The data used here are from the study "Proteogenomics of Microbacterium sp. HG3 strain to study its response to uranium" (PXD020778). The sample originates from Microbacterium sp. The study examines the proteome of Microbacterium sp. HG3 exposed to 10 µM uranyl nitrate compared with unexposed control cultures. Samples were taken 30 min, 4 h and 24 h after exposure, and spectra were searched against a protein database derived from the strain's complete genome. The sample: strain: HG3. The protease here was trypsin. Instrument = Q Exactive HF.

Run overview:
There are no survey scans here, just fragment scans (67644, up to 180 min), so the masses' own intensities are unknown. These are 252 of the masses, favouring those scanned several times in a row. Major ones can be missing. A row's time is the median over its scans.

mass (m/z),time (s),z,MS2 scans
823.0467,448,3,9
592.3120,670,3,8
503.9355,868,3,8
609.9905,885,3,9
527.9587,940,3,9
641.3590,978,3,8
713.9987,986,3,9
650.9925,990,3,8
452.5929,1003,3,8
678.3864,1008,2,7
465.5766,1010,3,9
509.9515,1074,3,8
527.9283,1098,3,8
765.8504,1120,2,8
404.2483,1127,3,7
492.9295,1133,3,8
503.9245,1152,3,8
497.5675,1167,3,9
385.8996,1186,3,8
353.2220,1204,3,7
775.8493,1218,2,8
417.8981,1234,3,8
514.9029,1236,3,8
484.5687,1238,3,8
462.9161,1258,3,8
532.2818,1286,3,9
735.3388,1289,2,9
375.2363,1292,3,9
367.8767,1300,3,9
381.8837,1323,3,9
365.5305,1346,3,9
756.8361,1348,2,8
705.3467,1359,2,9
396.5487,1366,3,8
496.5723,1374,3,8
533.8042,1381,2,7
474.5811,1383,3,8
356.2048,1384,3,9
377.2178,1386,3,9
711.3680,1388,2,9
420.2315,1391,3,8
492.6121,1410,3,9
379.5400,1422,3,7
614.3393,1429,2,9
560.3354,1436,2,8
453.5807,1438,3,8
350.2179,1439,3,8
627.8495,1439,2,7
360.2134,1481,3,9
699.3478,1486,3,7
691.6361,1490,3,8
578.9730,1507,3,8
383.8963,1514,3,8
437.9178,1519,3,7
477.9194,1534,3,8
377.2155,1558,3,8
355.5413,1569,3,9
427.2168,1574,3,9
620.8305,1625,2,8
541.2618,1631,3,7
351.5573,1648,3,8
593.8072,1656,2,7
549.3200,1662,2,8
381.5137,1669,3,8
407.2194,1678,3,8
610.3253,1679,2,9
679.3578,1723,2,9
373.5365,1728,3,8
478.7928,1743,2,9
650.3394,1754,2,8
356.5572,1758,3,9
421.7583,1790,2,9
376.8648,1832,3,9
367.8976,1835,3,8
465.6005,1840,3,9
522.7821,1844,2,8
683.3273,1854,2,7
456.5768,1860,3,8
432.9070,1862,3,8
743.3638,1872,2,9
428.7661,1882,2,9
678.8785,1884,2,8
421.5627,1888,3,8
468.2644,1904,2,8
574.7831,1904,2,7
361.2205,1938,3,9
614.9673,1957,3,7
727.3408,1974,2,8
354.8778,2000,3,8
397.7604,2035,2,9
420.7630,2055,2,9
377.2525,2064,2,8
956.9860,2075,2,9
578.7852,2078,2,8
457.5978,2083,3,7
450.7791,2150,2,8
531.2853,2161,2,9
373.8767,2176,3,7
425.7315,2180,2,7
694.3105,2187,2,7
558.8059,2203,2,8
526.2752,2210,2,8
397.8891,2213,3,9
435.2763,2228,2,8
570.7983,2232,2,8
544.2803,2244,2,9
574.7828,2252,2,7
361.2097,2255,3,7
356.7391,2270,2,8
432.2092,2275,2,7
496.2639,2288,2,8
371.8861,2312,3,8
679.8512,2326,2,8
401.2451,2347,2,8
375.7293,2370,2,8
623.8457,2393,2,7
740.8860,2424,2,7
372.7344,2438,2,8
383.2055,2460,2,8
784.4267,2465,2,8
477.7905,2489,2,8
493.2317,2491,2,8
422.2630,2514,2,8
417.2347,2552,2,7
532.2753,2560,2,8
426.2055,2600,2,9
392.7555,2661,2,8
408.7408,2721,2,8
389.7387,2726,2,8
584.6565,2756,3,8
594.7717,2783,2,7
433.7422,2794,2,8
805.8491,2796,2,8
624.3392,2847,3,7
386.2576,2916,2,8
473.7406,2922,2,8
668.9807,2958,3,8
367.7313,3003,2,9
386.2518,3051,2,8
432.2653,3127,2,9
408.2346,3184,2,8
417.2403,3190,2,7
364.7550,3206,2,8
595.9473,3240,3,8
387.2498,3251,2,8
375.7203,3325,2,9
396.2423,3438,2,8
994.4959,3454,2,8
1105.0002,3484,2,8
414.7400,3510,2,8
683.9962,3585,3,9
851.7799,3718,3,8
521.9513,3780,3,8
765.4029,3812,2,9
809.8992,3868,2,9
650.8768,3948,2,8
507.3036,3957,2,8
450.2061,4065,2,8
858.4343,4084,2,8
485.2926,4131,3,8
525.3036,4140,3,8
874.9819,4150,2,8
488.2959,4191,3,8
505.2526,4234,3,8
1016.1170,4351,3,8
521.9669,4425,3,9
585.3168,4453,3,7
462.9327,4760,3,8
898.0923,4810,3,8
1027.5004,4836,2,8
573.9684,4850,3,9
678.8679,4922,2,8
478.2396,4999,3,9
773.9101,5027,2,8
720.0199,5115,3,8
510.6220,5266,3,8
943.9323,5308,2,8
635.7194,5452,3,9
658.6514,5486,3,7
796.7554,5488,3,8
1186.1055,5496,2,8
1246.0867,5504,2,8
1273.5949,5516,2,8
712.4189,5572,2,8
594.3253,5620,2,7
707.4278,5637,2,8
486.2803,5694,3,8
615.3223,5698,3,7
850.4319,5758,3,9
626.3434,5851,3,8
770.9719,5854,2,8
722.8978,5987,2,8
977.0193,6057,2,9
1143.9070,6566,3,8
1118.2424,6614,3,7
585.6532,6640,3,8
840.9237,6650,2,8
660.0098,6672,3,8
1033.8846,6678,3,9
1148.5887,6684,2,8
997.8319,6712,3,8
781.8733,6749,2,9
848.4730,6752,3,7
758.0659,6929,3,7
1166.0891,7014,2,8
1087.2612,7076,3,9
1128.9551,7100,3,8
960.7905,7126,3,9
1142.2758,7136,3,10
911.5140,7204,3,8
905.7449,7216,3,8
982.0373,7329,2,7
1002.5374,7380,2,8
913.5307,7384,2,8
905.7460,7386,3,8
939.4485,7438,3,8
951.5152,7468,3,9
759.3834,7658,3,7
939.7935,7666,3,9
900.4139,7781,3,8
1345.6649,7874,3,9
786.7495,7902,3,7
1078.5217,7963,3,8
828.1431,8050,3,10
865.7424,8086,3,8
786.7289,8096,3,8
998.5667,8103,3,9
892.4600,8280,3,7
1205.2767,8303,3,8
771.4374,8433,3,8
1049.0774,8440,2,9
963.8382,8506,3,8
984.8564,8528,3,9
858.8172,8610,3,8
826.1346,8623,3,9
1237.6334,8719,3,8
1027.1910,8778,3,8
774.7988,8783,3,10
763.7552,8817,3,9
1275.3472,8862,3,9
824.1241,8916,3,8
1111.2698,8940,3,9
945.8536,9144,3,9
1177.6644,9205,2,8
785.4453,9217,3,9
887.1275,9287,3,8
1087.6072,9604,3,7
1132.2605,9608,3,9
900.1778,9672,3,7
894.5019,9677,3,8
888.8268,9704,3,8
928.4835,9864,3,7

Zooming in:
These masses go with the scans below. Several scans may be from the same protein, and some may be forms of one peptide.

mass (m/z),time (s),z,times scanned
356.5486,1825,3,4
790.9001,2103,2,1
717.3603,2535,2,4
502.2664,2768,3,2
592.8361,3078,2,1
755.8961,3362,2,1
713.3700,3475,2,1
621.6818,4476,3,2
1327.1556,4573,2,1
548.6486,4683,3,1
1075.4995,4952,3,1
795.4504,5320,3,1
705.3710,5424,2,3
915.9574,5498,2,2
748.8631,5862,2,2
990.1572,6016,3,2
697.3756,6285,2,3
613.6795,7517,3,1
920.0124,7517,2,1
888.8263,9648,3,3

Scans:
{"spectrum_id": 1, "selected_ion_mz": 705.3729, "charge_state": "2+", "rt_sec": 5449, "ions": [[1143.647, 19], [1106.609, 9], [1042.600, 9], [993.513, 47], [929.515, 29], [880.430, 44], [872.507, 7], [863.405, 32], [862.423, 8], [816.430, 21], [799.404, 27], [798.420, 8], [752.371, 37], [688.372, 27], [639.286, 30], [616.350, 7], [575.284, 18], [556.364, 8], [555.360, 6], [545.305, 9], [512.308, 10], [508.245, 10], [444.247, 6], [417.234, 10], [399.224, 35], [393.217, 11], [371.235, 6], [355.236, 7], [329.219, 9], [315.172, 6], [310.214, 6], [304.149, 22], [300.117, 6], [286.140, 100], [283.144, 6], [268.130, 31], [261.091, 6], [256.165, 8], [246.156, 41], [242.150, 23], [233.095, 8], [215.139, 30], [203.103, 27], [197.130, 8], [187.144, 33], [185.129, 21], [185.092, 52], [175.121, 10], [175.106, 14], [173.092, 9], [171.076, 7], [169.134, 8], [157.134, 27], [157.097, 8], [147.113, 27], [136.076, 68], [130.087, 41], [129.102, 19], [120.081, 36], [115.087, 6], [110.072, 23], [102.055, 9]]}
Top candidate: TTTLLQIMDM[Oxidation]VK
Estimated confidence: very high
Runners-up: none found
Protein: Oligopeptide ABC transporter ATP-binding protein OppF (oppD, A0A4Y4B348, Microbacterium maritypicum)
Peak labels: 147.113 (y1), 393.217 (y3), 508.245 (y4), 639.286 (y5), 752.371 (y6), 880.430 (y7), 993.513 (y8), 203.103 (b2), 304.149 (b3), 417.234 (b4), 129.102 (y1-18), 130.087 (y1-17), 329.219 (y3-64), 444.247 (y4-64), 575.284 (y5-64), 688.372 (y6-64), 816.430 (y7-64), 862.423 (y7-18), 863.405 (y7-17), 929.515 (y8-64), 1042.600 (y9-64), 1143.647 (y10-64), 185.092 (b2-18), 286.140 (b3-18), 399.224 (b4-18), 512.308 (b5-18), 175.106 (a2), 187.144 (internal-TL-28), 197.130 (internal-TL-18), 215.139 (internal-TL), 242.150 (internal-LQ), 355.236 (internal-LLQ)

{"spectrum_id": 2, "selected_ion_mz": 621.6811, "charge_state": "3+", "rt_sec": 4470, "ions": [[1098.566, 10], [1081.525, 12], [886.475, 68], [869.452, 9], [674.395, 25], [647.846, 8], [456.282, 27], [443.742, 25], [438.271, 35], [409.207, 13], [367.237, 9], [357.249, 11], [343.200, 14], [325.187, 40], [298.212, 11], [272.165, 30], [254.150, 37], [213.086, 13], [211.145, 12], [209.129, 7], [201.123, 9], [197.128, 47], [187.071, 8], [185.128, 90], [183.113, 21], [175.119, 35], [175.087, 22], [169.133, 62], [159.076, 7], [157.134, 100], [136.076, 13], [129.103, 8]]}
Top candidate: ALLSAIPVPDPDIERTR
Estimated confidence: very high
Runners-up: none found
Protein: Oligopeptide ABC transporter ATP-binding protein OppF (oppD, A0A4Y4B348, Microbacterium maritypicum)
Peak labels: 175.119 (y1), 674.395 (y5), 886.475 (y7), 443.742 (y7^2), 647.846 (y11^2), 185.128 (b2), 298.212 (b3), 456.282 (b5), 869.452 (y7-17), 1081.525 (y9-17), 367.237 (b4-18), 438.271 (b5-18), 157.134 (a2), 159.076 (internal-SA), 169.133 (internal-PV-28), 183.113 (internal-LS-18), 197.128 (internal-PV), 201.123 (internal-LS), 211.145 (internal-IP), 213.086 (internal-PD), 409.207 (internal-PVPD)

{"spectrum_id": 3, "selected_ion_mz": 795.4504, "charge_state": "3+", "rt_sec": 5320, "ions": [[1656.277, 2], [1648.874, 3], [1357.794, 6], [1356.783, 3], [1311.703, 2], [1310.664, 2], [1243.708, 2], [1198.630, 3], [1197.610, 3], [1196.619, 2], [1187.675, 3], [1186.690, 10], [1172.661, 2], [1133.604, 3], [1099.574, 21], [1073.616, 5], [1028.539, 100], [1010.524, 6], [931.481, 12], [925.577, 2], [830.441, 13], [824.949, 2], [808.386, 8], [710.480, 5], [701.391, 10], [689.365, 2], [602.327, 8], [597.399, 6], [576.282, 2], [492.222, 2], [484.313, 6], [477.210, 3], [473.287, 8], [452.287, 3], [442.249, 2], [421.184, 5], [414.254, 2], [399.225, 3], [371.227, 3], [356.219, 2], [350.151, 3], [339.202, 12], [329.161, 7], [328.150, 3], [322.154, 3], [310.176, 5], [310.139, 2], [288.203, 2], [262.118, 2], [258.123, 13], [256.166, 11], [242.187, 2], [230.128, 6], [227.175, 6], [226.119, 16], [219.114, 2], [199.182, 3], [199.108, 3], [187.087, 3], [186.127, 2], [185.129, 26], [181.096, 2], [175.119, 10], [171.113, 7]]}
Top candidate: IKELIITGGFNVAPTEVENALR
Estimated confidence: high
Runners-up: none found
Protein: AMP-binding protein (F6W70_07820, A0AAD3X6T0, Microbacterium maritypicum)
Peak labels: 175.119 (y1), 288.203 (y2), 473.287 (y4), 602.327 (y5), 701.391 (y6), 830.441 (y7), 931.481 (y8), 1028.539 (y9), 1099.574 (y10), 1198.630 (y11), 242.187 (b2), 371.227 (b3), 484.313 (b4), 597.399 (b5), 710.480 (b6), 925.577 (b9), 1186.690 (b11), 1356.783 (b13), 1010.524 (y9-18), 171.113 (internal-VA), 181.096 (internal-PT-18), 185.129 (internal-AL), 199.108 (internal-PT), 199.182 (internal-LI-28), 227.175 (internal-LI), 262.118 (internal-FN), 310.139 (internal-PTE-18), 328.150 (internal-PTE), 356.219 (internal-ELI)

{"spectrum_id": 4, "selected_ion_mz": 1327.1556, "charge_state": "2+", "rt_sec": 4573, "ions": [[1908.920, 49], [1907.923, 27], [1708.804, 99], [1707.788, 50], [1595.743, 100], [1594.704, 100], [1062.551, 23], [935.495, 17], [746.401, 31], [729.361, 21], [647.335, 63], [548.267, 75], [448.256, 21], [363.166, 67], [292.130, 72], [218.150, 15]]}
Top candidate: GYAAIGNVSIIGSSGEDGASTVVGADSAK
Estimated confidence: high
Runners-up: none found
Peak labels: 218.150 (y2), 548.267 (y6), 647.335 (y7), 746.401 (y8), 1062.551 (y12), 1594.704 (y18), 1707.788 (y19), 292.130 (b3), 363.166 (b4), 1907.923 (b21), 729.361 (b8-17), 1708.804 (y19+i), 1908.920 (b21+i)

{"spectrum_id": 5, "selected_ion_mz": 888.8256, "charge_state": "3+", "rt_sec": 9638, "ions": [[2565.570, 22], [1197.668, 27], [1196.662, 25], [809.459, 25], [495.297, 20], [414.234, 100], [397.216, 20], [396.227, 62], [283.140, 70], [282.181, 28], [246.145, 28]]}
Top candidate: VALTALQELAADLYAGGVVPANLPALN
Estimated confidence: low
Runners-up: none found
Peak labels: 246.145 (y2), 414.234 (y4), 809.459 (y8), 1196.662 (b12), 396.227 (y4-18), 397.216 (y4-17), 282.181 (internal-LPA), 283.140 (internal-PAN), 1197.668 (b12+i)

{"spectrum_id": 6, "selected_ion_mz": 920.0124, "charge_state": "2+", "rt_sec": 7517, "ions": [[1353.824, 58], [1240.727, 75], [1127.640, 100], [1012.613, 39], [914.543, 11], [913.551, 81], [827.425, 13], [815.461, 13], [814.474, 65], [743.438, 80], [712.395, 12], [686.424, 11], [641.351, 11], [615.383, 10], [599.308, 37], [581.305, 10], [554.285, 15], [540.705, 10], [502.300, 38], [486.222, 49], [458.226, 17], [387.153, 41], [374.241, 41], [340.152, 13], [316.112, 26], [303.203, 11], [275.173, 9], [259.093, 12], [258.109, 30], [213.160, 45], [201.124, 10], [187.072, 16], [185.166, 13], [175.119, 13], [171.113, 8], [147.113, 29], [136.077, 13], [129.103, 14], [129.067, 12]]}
Top candidate: AGEEVLLDVVAGAIQAGVK
Estimated confidence: very high
Runners-up: none found
Protein: Isoprenyl transferase (PWF71_07220, A0AAJ5VDY4, Microbacterium maritypicum)
Peak labels: 147.113 (y1), 303.203 (y3), 374.241 (y4), 502.300 (y5), 615.383 (y6), 686.424 (y7), 743.438 (y8), 814.474 (y9), 913.551 (y10), 1012.613 (y11), 1127.640 (y12), 1240.727 (y13), 1353.824 (y14), 129.067 (b2), 258.109 (b3), 387.153 (b4), 486.222 (b5), 599.308 (b6), 712.395 (b7), 827.425 (b8), 129.103 (y1-18), 458.226 (a5), 171.113 (internal-VA), 185.166 (internal-VL-28), 187.072 (internal-GE), 213.160 (internal-VL), 259.093 (internal-EE), 316.112 (internal-GEE)

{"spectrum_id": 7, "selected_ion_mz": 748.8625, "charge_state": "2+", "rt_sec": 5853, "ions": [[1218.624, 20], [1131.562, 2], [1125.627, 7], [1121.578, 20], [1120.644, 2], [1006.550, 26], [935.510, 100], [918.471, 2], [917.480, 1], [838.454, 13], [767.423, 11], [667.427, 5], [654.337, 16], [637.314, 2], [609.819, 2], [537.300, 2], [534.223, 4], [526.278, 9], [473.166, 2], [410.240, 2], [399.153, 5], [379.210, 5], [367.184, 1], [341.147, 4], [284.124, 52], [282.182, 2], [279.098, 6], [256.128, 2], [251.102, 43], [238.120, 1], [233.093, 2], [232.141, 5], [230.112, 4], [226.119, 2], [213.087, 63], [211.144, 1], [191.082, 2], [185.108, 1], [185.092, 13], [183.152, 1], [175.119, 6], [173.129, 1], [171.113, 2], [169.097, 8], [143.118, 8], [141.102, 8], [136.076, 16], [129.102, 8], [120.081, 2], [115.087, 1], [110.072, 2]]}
Top candidate: DYPDAPALQFFGR
Estimated confidence: very high
Runners-up: none found
Protein: AMP-binding protein (F6W70_07820, A0AAD3X6T0, Microbacterium maritypicum)
Peak labels: 175.119 (y1), 232.141 (y2), 379.210 (y3), 526.278 (y4), 654.337 (y5), 767.423 (y6), 838.454 (y7), 935.510 (y8), 1006.550 (y9), 1121.578 (y10), 1218.624 (y11), 609.819 (y11^2), 279.098 (b2), 637.314 (y5-17), 473.166 (b4-18), 251.102 (a2), 141.102 (internal-AP-28), 169.097 (internal-AP), 185.092 (internal-PD-28), 213.087 (internal-PD), 282.182 (internal-PAL), 284.124 (internal-PDA), 410.240 (internal-PALQ), 120.081 (Imm-F), 136.076 (Imm-Y)

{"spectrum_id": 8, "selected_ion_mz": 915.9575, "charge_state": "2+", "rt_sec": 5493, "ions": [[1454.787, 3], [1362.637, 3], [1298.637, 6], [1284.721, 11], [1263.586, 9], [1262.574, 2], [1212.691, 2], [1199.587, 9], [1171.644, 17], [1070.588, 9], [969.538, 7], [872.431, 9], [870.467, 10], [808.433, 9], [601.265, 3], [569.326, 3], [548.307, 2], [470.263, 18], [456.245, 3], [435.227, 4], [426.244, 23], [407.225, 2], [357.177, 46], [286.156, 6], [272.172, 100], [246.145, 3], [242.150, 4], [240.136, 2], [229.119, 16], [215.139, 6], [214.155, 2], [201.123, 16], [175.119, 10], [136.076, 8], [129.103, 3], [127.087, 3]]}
Top candidate: DIQIVFQDPM[Oxidation]GALDPR
Estimated confidence: high
Runners-up: none found
Protein: Oligopeptide ABC transporter ATP-binding protein OppF (oppD, A0A4Y4B348, Microbacterium maritypicum)
Peak labels: 175.119 (y1), 272.172 (y2), 872.431 (y8), 1262.574 (y11), 229.119 (b2), 357.177 (b3), 470.263 (b4), 569.326 (b5), 808.433 (y8-64), 201.123 (a2), 214.155 (internal-IQ-28), 242.150 (internal-IQ), 601.265 (internal-PM[Oxidation]GALD)

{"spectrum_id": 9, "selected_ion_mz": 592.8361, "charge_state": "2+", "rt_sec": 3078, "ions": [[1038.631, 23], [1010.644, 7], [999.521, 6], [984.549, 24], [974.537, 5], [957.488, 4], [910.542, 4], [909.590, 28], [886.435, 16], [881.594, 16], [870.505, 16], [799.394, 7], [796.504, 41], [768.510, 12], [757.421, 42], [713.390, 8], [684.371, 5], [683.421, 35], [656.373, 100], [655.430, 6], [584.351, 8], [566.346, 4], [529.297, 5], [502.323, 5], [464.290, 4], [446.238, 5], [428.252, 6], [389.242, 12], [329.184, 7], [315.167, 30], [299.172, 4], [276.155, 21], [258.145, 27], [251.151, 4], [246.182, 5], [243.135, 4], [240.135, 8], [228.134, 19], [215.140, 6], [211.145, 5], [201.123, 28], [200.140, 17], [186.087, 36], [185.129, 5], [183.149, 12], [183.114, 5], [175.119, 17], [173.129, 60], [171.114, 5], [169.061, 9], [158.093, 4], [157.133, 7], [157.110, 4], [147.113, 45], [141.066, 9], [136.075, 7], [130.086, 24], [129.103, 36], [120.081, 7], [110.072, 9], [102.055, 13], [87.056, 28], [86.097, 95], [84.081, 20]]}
Top candidate: SLNLTPIAAER
Estimated confidence: very high
Runners-up: none found
Peak labels: 175.119 (y1), 446.238 (y4), 656.373 (y6), 757.421 (y7), 870.505 (y8), 984.549 (y9), 201.123 (b2), 315.167 (b3), 428.252 (b4), 529.297 (b5), 157.110 (y1-18), 158.093 (y1-17), 183.114 (b2-18), 173.129 (a2), 329.184 (internal-NLT), 86.097 (Imm-L/I), 87.056 (Imm-N), 102.055 (Imm-E)
Further peaks fit a co-eluting peptide: RGVGLTVLLEK/2 at m/z 592.87, with 147.113 (y1), 276.155 (y2), 389.242 (y3), 502.323 (y4), 584.351 (b6), 683.421 (b7), 796.504 (b8), 909.590 (b9), 1038.631 (b10)

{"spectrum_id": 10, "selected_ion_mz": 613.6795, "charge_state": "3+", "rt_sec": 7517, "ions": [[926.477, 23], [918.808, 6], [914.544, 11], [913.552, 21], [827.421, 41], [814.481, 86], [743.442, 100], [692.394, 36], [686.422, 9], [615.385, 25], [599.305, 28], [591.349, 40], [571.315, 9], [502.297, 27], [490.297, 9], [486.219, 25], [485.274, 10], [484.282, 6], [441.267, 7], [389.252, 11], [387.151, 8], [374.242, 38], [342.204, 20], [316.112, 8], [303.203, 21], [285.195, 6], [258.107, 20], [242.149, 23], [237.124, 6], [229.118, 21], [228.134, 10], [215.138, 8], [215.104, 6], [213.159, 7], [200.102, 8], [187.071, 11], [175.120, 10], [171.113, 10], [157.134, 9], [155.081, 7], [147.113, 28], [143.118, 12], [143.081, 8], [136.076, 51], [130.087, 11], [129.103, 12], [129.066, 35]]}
The same neutral mass as scan 6, at another charge and at about the same time. Shared peaks include that scan's y3, y4, y5, y6, y7, y8, y9 and y10.
Top candidate: AGEEVLLDVVAGAIQAGVK
Estimated confidence: very high
Runners-up: none found
Protein: Isoprenyl transferase (PWF71_07220, A0AAJ5VDY4, Microbacterium maritypicum)
Peak labels: 147.113 (y1), 303.203 (y3), 374.242 (y4), 502.297 (y5), 615.385 (y6), 686.422 (y7), 743.442 (y8), 814.481 (y9), 913.552 (y10), 129.066 (b2), 258.107 (b3), 387.151 (b4), 486.219 (b5), 599.305 (b6), 827.421 (b8), 926.477 (b9), 129.103 (y1-18), 130.087 (y1-17), 285.195 (y3-18), 485.274 (y5-17), 143.118 (internal-VA-28), 171.113 (internal-VA), 187.071 (internal-GE), 200.102 (internal-QA), 213.159 (internal-VL), 215.104 (internal-DV), 228.134 (internal-VAG), 229.118 (internal-EV), 242.149 (internal-IQ), 316.112 (internal-GEE), 342.204 (internal-EVL)

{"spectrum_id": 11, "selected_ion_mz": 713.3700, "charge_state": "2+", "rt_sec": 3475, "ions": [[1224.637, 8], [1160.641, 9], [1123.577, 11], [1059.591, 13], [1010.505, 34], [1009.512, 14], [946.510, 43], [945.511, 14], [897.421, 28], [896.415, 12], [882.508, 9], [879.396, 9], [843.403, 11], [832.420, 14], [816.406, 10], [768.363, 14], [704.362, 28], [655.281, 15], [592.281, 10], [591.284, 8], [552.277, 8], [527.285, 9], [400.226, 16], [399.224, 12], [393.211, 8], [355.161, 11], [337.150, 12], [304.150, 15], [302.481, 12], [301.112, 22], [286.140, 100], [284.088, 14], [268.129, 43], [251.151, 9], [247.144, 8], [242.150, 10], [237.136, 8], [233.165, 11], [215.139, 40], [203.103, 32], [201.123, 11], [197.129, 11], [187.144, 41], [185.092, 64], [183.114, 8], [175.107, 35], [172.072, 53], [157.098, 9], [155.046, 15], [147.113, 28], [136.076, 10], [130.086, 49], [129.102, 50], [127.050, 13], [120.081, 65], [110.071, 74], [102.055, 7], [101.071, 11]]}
Against scan 1, this peptide measures about 15.99 Da heavier. The peaks in common include scan 1's b2, b3 and y1. Moved by the same mass: that scan's y5 to 655.281, y6 to 768.363, y7 to 896.415, y8 to 1009.512.
Top candidate: TTTLLQIM[Oxidation]DM[Oxidation]VK
Estimated confidence: very high
Runners-up: none found
Protein: Oligopeptide ABC transporter ATP-binding protein OppF (oppD, A0A4Y4B348, Microbacterium maritypicum)
Peak labels: 147.113 (y1), 655.281 (y5), 768.363 (y6), 896.415 (y7), 1009.512 (y8), 203.103 (b2), 304.150 (b3), 129.102 (y1-18), 130.086 (y1-17), 591.284 (y5-64), 832.420 (y7-64), 879.396 (y7-17), 945.511 (y8-64), 185.092 (b2-18), 286.140 (b3-18), 399.224 (b4-18), 175.107 (a2), 704.362 (precursor-18^2), 101.071 (Imm-Q)

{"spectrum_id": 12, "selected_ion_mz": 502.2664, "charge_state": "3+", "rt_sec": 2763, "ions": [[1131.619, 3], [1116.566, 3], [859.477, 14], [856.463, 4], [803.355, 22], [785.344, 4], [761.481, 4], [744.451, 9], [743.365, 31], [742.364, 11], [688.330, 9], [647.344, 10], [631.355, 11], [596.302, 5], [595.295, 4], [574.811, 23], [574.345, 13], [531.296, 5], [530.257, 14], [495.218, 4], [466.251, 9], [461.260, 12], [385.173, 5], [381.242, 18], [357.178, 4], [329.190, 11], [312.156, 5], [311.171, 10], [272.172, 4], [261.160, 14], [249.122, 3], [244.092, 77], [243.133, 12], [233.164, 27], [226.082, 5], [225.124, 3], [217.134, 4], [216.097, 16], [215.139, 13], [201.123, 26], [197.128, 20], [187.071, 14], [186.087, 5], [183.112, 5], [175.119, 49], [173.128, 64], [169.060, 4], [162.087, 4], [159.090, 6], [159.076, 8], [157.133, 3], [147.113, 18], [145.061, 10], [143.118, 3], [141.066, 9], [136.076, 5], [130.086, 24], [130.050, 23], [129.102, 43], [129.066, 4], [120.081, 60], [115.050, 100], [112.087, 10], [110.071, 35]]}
Top candidate: GGELSGQDGLLFRR
Estimated confidence: high
Runners-up: none found
Peak labels: 175.119 (y1), 761.481 (y6), 381.242 (y6^2), 531.296 (y9^2), 574.811 (y10^2), 631.355 (y11^2), 115.050 (b2), 244.092 (b3), 357.178 (b4), 461.260 (y3-17), 574.345 (y4-17), 744.451 (y6-17), 859.477 (y7-17), 226.082 (b3-18), 216.097 (a3), 145.061 (internal-SG), 159.076 (internal-GE-28), 169.060 (internal-GE-18), 173.128 (internal-LS-28), 183.112 (internal-LS-18), 186.087 (internal-GQ), 187.071 (internal-GE), 201.123 (internal-LS), 215.139 (internal-EL-28), 225.124 (internal-EL-18), 233.164 (internal-LF-28), 243.133 (internal-EL), 261.160 (internal-LF), 112.087 (Imm-R-17), 120.081 (Imm-F)

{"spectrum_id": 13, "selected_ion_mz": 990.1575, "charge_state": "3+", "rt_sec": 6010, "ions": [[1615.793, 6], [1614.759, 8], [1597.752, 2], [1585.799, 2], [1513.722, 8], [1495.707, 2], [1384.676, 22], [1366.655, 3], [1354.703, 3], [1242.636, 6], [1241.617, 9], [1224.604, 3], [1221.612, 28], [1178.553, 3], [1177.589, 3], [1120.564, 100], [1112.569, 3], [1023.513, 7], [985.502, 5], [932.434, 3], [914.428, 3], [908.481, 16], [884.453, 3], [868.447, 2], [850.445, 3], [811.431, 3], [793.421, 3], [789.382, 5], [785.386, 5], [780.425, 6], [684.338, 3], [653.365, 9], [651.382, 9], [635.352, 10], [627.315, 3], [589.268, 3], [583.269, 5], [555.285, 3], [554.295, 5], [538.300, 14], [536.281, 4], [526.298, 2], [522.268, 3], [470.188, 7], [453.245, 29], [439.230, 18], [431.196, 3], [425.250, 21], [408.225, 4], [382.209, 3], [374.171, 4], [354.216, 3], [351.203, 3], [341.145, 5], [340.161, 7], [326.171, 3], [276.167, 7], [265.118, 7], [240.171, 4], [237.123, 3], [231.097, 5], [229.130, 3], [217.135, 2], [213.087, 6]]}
Top candidate: AGGPGITVGTGPFELTEYTPDQEIVYTR
Estimated confidence: very high
Runners-up: none found
Peak labels: 276.167 (y2), 439.230 (y3), 538.300 (y4), 651.382 (y5), 780.425 (y6), 908.481 (y7), 1023.513 (y8), 1120.564 (y9), 1221.612 (y10), 1384.676 (y11), 1513.722 (y12), 1614.759 (y13), 340.161 (b5), 453.245 (b6), 554.295 (b7), 653.365 (b8), 811.431 (b10), 868.447 (b11), 1112.569 (b13), 1241.617 (b14), 1354.703 (b15), 1366.655 (y11-18), 1495.707 (y12-18), 1597.752 (y13-17), 536.281 (b7-18), 635.352 (b8-18), 793.421 (b10-18), 850.445 (b11-18), 425.250 (a6), 526.298 (a7), 213.087 (internal-PD), 231.097 (internal-TE), 237.123 (internal-YT-28), 265.118 (internal-YT), 341.145 (internal-PDQ), 374.171 (internal-PFE), 431.196 (internal-GPFE), 470.188 (internal-PDQE), 583.269 (internal-PDQEI)

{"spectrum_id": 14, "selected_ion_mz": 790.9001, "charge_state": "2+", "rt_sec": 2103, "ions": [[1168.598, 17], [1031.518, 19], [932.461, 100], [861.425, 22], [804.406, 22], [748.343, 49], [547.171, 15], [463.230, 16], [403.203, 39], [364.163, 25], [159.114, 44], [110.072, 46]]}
Top candidate: SVPEHVAIVMDGNGR
Estimated confidence: high
Runners-up: none found
Protein: a variant or close relative of Isoprenyl transferase (PWF71_07220, A0AAJ5VDY4, Microbacterium maritypicum)
Peak labels: 403.203 (y4), 748.343 (y7), 861.425 (y8), 932.461 (y9), 1031.518 (y10), 1168.598 (y11), 159.114 (a2), 364.163 (internal-PEH), 463.230 (internal-VPEH), 110.072 (Imm-H)

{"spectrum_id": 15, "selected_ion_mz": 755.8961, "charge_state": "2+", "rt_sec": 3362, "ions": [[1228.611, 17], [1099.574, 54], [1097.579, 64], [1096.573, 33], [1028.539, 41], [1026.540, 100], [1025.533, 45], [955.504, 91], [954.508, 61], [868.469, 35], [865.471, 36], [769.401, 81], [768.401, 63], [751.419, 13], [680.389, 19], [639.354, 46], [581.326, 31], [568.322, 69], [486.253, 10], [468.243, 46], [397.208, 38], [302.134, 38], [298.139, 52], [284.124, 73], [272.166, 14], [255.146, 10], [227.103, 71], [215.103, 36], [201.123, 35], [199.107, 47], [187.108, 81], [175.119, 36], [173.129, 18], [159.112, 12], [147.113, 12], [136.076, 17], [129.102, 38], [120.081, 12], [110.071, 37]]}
Top candidate: DVSLAASVEAPAGAPR
Estimated confidence: very high
Runners-up: none found
Peak labels: 175.119 (y1), 568.322 (y6), 639.354 (y7), 768.401 (y8), 954.508 (y10), 1025.533 (y11), 1096.573 (y12), 215.103 (b2), 302.134 (b3), 486.253 (b5), 255.146 (y2-17), 284.124 (b3-18), 397.208 (b4-18), 468.243 (b5-18), 187.108 (a2), 173.129 (internal-SL-28), 201.123 (internal-SL), 298.139 (internal-EAP)

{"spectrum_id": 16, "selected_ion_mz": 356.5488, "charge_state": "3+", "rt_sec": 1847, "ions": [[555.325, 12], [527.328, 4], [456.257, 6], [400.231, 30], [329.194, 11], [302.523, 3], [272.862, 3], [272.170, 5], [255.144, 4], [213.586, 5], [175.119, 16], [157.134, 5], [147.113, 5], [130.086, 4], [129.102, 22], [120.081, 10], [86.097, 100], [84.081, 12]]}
Top candidate: ALRDVLAGPR
Estimated confidence: very high
Runners-up: none found
Peak labels: 175.119 (y1), 272.170 (y2), 329.194 (y3), 400.231 (y4), 456.257 (b4), 555.325 (b5), 255.144 (y2-17), 157.134 (a2), 527.328 (a5), 86.097 (Imm-L/I)

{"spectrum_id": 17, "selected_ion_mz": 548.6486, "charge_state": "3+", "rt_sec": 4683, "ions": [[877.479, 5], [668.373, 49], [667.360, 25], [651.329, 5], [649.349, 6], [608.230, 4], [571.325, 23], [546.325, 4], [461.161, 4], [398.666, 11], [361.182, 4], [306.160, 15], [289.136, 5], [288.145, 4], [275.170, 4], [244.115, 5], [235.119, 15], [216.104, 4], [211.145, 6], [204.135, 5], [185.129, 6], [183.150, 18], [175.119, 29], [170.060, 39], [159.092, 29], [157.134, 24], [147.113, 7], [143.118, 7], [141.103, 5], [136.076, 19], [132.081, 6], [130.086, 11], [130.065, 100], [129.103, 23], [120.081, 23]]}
Top candidate: HPATFLPLVPPIADR
Estimated confidence: very high
Runners-up: none found
Protein: AMP-binding protein (F6W70_07820, A0AAD3X6T0, Microbacterium maritypicum)
Peak labels: 175.119 (y1), 361.182 (y3), 571.325 (y5), 668.373 (y6), 235.119 (b2), 306.160 (b3), 667.360 (b6), 877.479 (b8), 288.145 (b3-18), 649.349 (b6-18), 120.081 (Imm-F)

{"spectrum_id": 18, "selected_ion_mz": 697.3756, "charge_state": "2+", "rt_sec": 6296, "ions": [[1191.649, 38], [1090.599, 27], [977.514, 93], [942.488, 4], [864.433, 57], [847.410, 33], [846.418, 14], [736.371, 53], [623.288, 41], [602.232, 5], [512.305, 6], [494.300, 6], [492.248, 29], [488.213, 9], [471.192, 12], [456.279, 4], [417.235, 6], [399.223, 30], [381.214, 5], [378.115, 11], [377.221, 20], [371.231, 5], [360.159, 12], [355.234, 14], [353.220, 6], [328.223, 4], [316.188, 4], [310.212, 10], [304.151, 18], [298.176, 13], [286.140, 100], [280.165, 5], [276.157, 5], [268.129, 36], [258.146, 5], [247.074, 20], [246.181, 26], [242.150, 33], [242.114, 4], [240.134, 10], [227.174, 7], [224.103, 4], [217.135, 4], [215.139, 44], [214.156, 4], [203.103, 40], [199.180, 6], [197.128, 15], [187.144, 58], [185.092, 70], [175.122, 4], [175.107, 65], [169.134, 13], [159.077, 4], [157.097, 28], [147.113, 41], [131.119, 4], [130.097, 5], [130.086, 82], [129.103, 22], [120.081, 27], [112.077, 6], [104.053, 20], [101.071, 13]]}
Against scan 1, this peptide measures about 15.99 Da lighter. Recurring here: that scan's b2, b3, b4 and y1. Shifted by that mass: that scan's y3 to 377.221, y4 to 492.248, y5 to 623.288, y6 to 736.371, y7 to 864.433.
Top candidate: TTTLLQIMDMVK
Estimated confidence: very high
Runners-up: none found
Protein: Oligopeptide ABC transporter ATP-binding protein OppF (oppD, A0A4Y4B348, Microbacterium maritypicum)
Peak labels: 147.113 (y1), 246.181 (y2), 377.221 (y3), 492.248 (y4), 623.288 (y5), 736.371 (y6), 864.433 (y7), 977.514 (y8), 1090.599 (y9), 1191.649 (y10), 203.103 (b2), 304.151 (b3), 417.235 (b4), 129.103 (y1-18), 130.086 (y1-17), 846.418 (y7-18), 847.410 (y7-17), 185.092 (b2-18), 286.140 (b3-18), 399.223 (b4-18), 512.305 (b5-18), 175.107 (a2), 276.157 (a3), 187.144 (internal-TL-28), 197.128 (internal-TL-18), 199.180 (internal-LL-28), 214.156 (internal-LQ-28), 215.139 (internal-TL), 227.174 (internal-LL), 242.150 (internal-LQ), 247.074 (internal-MD), 298.176 (internal-TTL-18), 310.212 (internal-TLL-18), 316.188 (internal-TTL), 328.223 (internal-TLL), 355.234 (internal-LLQ), 360.159 (internal-IMD), 378.115 (internal-MDM), 456.279 (internal-TLLQ), 488.213 (internal-QIMD), 101.071 (Imm-Q), 104.053 (Imm-M)

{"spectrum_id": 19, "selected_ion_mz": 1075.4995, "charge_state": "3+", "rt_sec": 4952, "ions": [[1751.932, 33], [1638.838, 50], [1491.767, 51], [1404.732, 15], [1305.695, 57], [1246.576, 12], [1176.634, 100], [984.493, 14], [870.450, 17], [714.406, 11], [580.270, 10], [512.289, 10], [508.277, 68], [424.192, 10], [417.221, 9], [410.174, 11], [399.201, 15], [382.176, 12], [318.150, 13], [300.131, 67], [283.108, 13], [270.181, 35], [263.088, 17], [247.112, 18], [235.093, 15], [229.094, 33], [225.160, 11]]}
Top candidate: VAVM[Oxidation]YLGDFVEHGDVDDVFDNPQHPYTK with an M+1 precursor
Estimated confidence: high
Runners-up: none found
Protein: Oligopeptide ABC transporter ATP-binding protein OppF (oppD, A0A4Y4B348, Microbacterium maritypicum)
Peak labels: 508.277 (y4), 870.450 (y7), 984.493 (y8), 1246.576 (y10), 270.181 (b3), 417.221 (b4), 580.270 (b5), 399.201 (b4-18), 318.150 (internal-AVM[Oxidation]), 410.174 (internal-VM[Oxidation]Y), 424.192 (internal-M[Oxidation]YL)

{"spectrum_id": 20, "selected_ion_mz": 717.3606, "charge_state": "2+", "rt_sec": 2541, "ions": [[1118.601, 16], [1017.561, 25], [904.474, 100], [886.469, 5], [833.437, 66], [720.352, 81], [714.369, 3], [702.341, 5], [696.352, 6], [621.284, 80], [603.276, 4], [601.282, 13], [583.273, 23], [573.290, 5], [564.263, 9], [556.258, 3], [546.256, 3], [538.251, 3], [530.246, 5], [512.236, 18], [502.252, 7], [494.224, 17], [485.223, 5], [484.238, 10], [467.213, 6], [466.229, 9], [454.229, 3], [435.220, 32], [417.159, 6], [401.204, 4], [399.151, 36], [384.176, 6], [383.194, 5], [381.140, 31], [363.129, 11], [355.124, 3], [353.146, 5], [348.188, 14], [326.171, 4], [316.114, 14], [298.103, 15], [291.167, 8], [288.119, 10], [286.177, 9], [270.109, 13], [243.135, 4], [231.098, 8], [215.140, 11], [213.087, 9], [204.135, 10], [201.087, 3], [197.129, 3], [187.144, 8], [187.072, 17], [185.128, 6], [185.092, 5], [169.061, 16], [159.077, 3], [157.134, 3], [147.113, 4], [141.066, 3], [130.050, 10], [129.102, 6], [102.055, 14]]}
Top candidate: EGETLAIVGESGSGK
Estimated confidence: very high
Runners-up: none found
Protein: Oligopeptide ABC transporter ATP-binding protein OppF (oppD, A0A4Y4B348, Microbacterium maritypicum)
Peak labels: 147.113 (y1), 204.135 (y2), 291.167 (y3), 348.188 (y4), 435.220 (y5), 564.263 (y6), 621.284 (y7), 720.352 (y8), 833.437 (y9), 904.474 (y10), 1017.561 (y11), 1118.601 (y12), 187.072 (b2), 316.114 (b3), 417.159 (b4), 530.246 (b5), 601.282 (b6), 714.369 (b7), 129.102 (y1-18), 546.256 (y6-18), 603.276 (y7-18), 702.341 (y8-18), 886.469 (y10-18), 169.061 (b2-18), 298.103 (b3-18), 399.151 (b4-18), 512.236 (b5-18), 583.273 (b6-18), 696.352 (b7-18), 102.055 (a1), 159.077 (a2), 288.119 (a3), 502.252 (a5), 573.290 (a6), 157.134 (internal-LA-28), 185.128 (internal-LA), 187.144 (internal-TL-28), 197.129 (internal-TL-18), 213.087 (internal-ET-18), 215.140 (internal-TL), 231.098 (internal-ET), 286.177 (internal-TLA), 401.204 (internal-GETL)

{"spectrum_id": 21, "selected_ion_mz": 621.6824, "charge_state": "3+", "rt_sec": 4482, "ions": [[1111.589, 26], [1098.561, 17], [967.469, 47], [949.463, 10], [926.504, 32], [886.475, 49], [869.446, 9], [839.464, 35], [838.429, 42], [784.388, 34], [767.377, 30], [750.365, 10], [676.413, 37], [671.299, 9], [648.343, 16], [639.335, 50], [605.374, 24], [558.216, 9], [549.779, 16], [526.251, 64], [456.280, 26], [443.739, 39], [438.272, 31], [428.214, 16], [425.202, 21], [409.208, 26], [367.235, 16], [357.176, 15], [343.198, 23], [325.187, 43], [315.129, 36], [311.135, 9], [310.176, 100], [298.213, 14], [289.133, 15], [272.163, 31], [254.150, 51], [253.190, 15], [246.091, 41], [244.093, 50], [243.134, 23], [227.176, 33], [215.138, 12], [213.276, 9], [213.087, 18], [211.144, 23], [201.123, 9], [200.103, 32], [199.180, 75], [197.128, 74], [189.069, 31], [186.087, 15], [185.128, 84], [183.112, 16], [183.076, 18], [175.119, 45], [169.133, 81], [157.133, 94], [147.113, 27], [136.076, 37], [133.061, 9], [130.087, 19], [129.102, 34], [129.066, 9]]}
The same precursor as scan 2 and at about the same time. Recurring here: scan 2's b2, b3, b5, y1, y7 and y7^2.
Top candidate: ALLSAIPVPDPDIERTR
Estimated confidence: high
Runners-up: none found
Protein: Oligopeptide ABC transporter ATP-binding protein OppF (oppD, A0A4Y4B348, Microbacterium maritypicum)
Peak labels: 175.119 (y1), 886.475 (y7), 443.739 (y7^2), 1098.561 (y9), 549.779 (y9^2), 185.128 (b2), 298.213 (b3), 456.280 (b5), 869.446 (y7-17), 639.335 (y11-17^2), 367.235 (b4-18), 438.272 (b5-18), 157.133 (a2), 254.150 (internal-LSA-18), 272.163 (internal-LSA), 409.208 (internal-PVPD)
Further peaks fit a co-eluting peptide: IIDQANELEAQITDYK/3 at m/z 621.98, with 147.113 (y1), 227.176 (b2), 310.176 (y2), 425.202 (y3), 526.251 (y4), 784.388 (b7), 838.429 (y7), 967.469 (y8)

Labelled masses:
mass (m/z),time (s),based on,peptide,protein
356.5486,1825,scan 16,ALRDVLAGPR,-
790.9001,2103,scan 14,SVPEHVAIVMDGNGR,a variant or close relative of Isoprenyl transferase (A0AAJ5VDY4)
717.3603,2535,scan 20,EGETLAIVGESGSGK,oppD
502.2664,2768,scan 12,GGELSGQDGLLFRR,-
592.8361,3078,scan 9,SLNLTPIAAER,-
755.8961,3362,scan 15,DVSLAASVEAPAGAPR,-
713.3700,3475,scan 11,TTTLLQIM[Oxidation]DM[Oxidation]VK,oppD
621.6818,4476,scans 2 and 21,ALLSAIPVPDPDIERTR,oppD
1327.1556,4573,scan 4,GYAAIGNVSIIGSSGEDGASTVVGADSAK,-
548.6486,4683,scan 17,HPATFLPLVPPIADR,AMP-binding protein (A0AAD3X6T0)
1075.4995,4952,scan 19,VAVM[Oxidation]YLGDFVEHGDVDDVFDNPQHPYTK with an M+1 precursor,oppD
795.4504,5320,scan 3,IKELIITGGFNVAPTEVENALR,AMP-binding protein (A0AAD3X6T0)
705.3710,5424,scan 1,TTTLLQIMDM[Oxidation]VK,oppD
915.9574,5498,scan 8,DIQIVFQDPM[Oxidation]GALDPR,oppD
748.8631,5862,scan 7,DYPDAPALQFFGR,AMP-binding protein (A0AAD3X6T0)
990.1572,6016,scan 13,AGGPGITVGTGPFELTEYTPDQEIVYTR,-
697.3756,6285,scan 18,TTTLLQIMDMVK,oppD
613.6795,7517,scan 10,AGEEVLLDVVAGAIQAGVK,Isoprenyl transferase (A0AAJ5VDY4)
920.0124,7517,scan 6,AGEEVLLDVVAGAIQAGVK,Isoprenyl transferase (A0AAJ5VDY4)
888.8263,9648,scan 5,VALTALQELAADLYAGGVVPANLPALN (uncertain),-

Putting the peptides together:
- Scans 1, 2, 8, 11, 18, 19, 20 and 21: 5 peptides of Oligopeptide ABC transporter ATP-binding protein OppF (oppD, A0A4Y4B348, Microbacterium maritypicum). These scans cover residues 396-422, 450-465 and 581-625 of its 642 residues.
- Scans 3, 7 and 17: 3 peptides of AMP-binding protein (F6W70_07820, A0AAD3X6T0, Microbacterium maritypicum). These scans cover residues 39-51, 301-315 and 459-480 of its 566 residues.
- Scans 6, 10 and 14: 2 peptides of Isoprenyl transferase (PWF71_07220, A0AAJ5VDY4, Microbacterium maritypicum) or of its close relatives.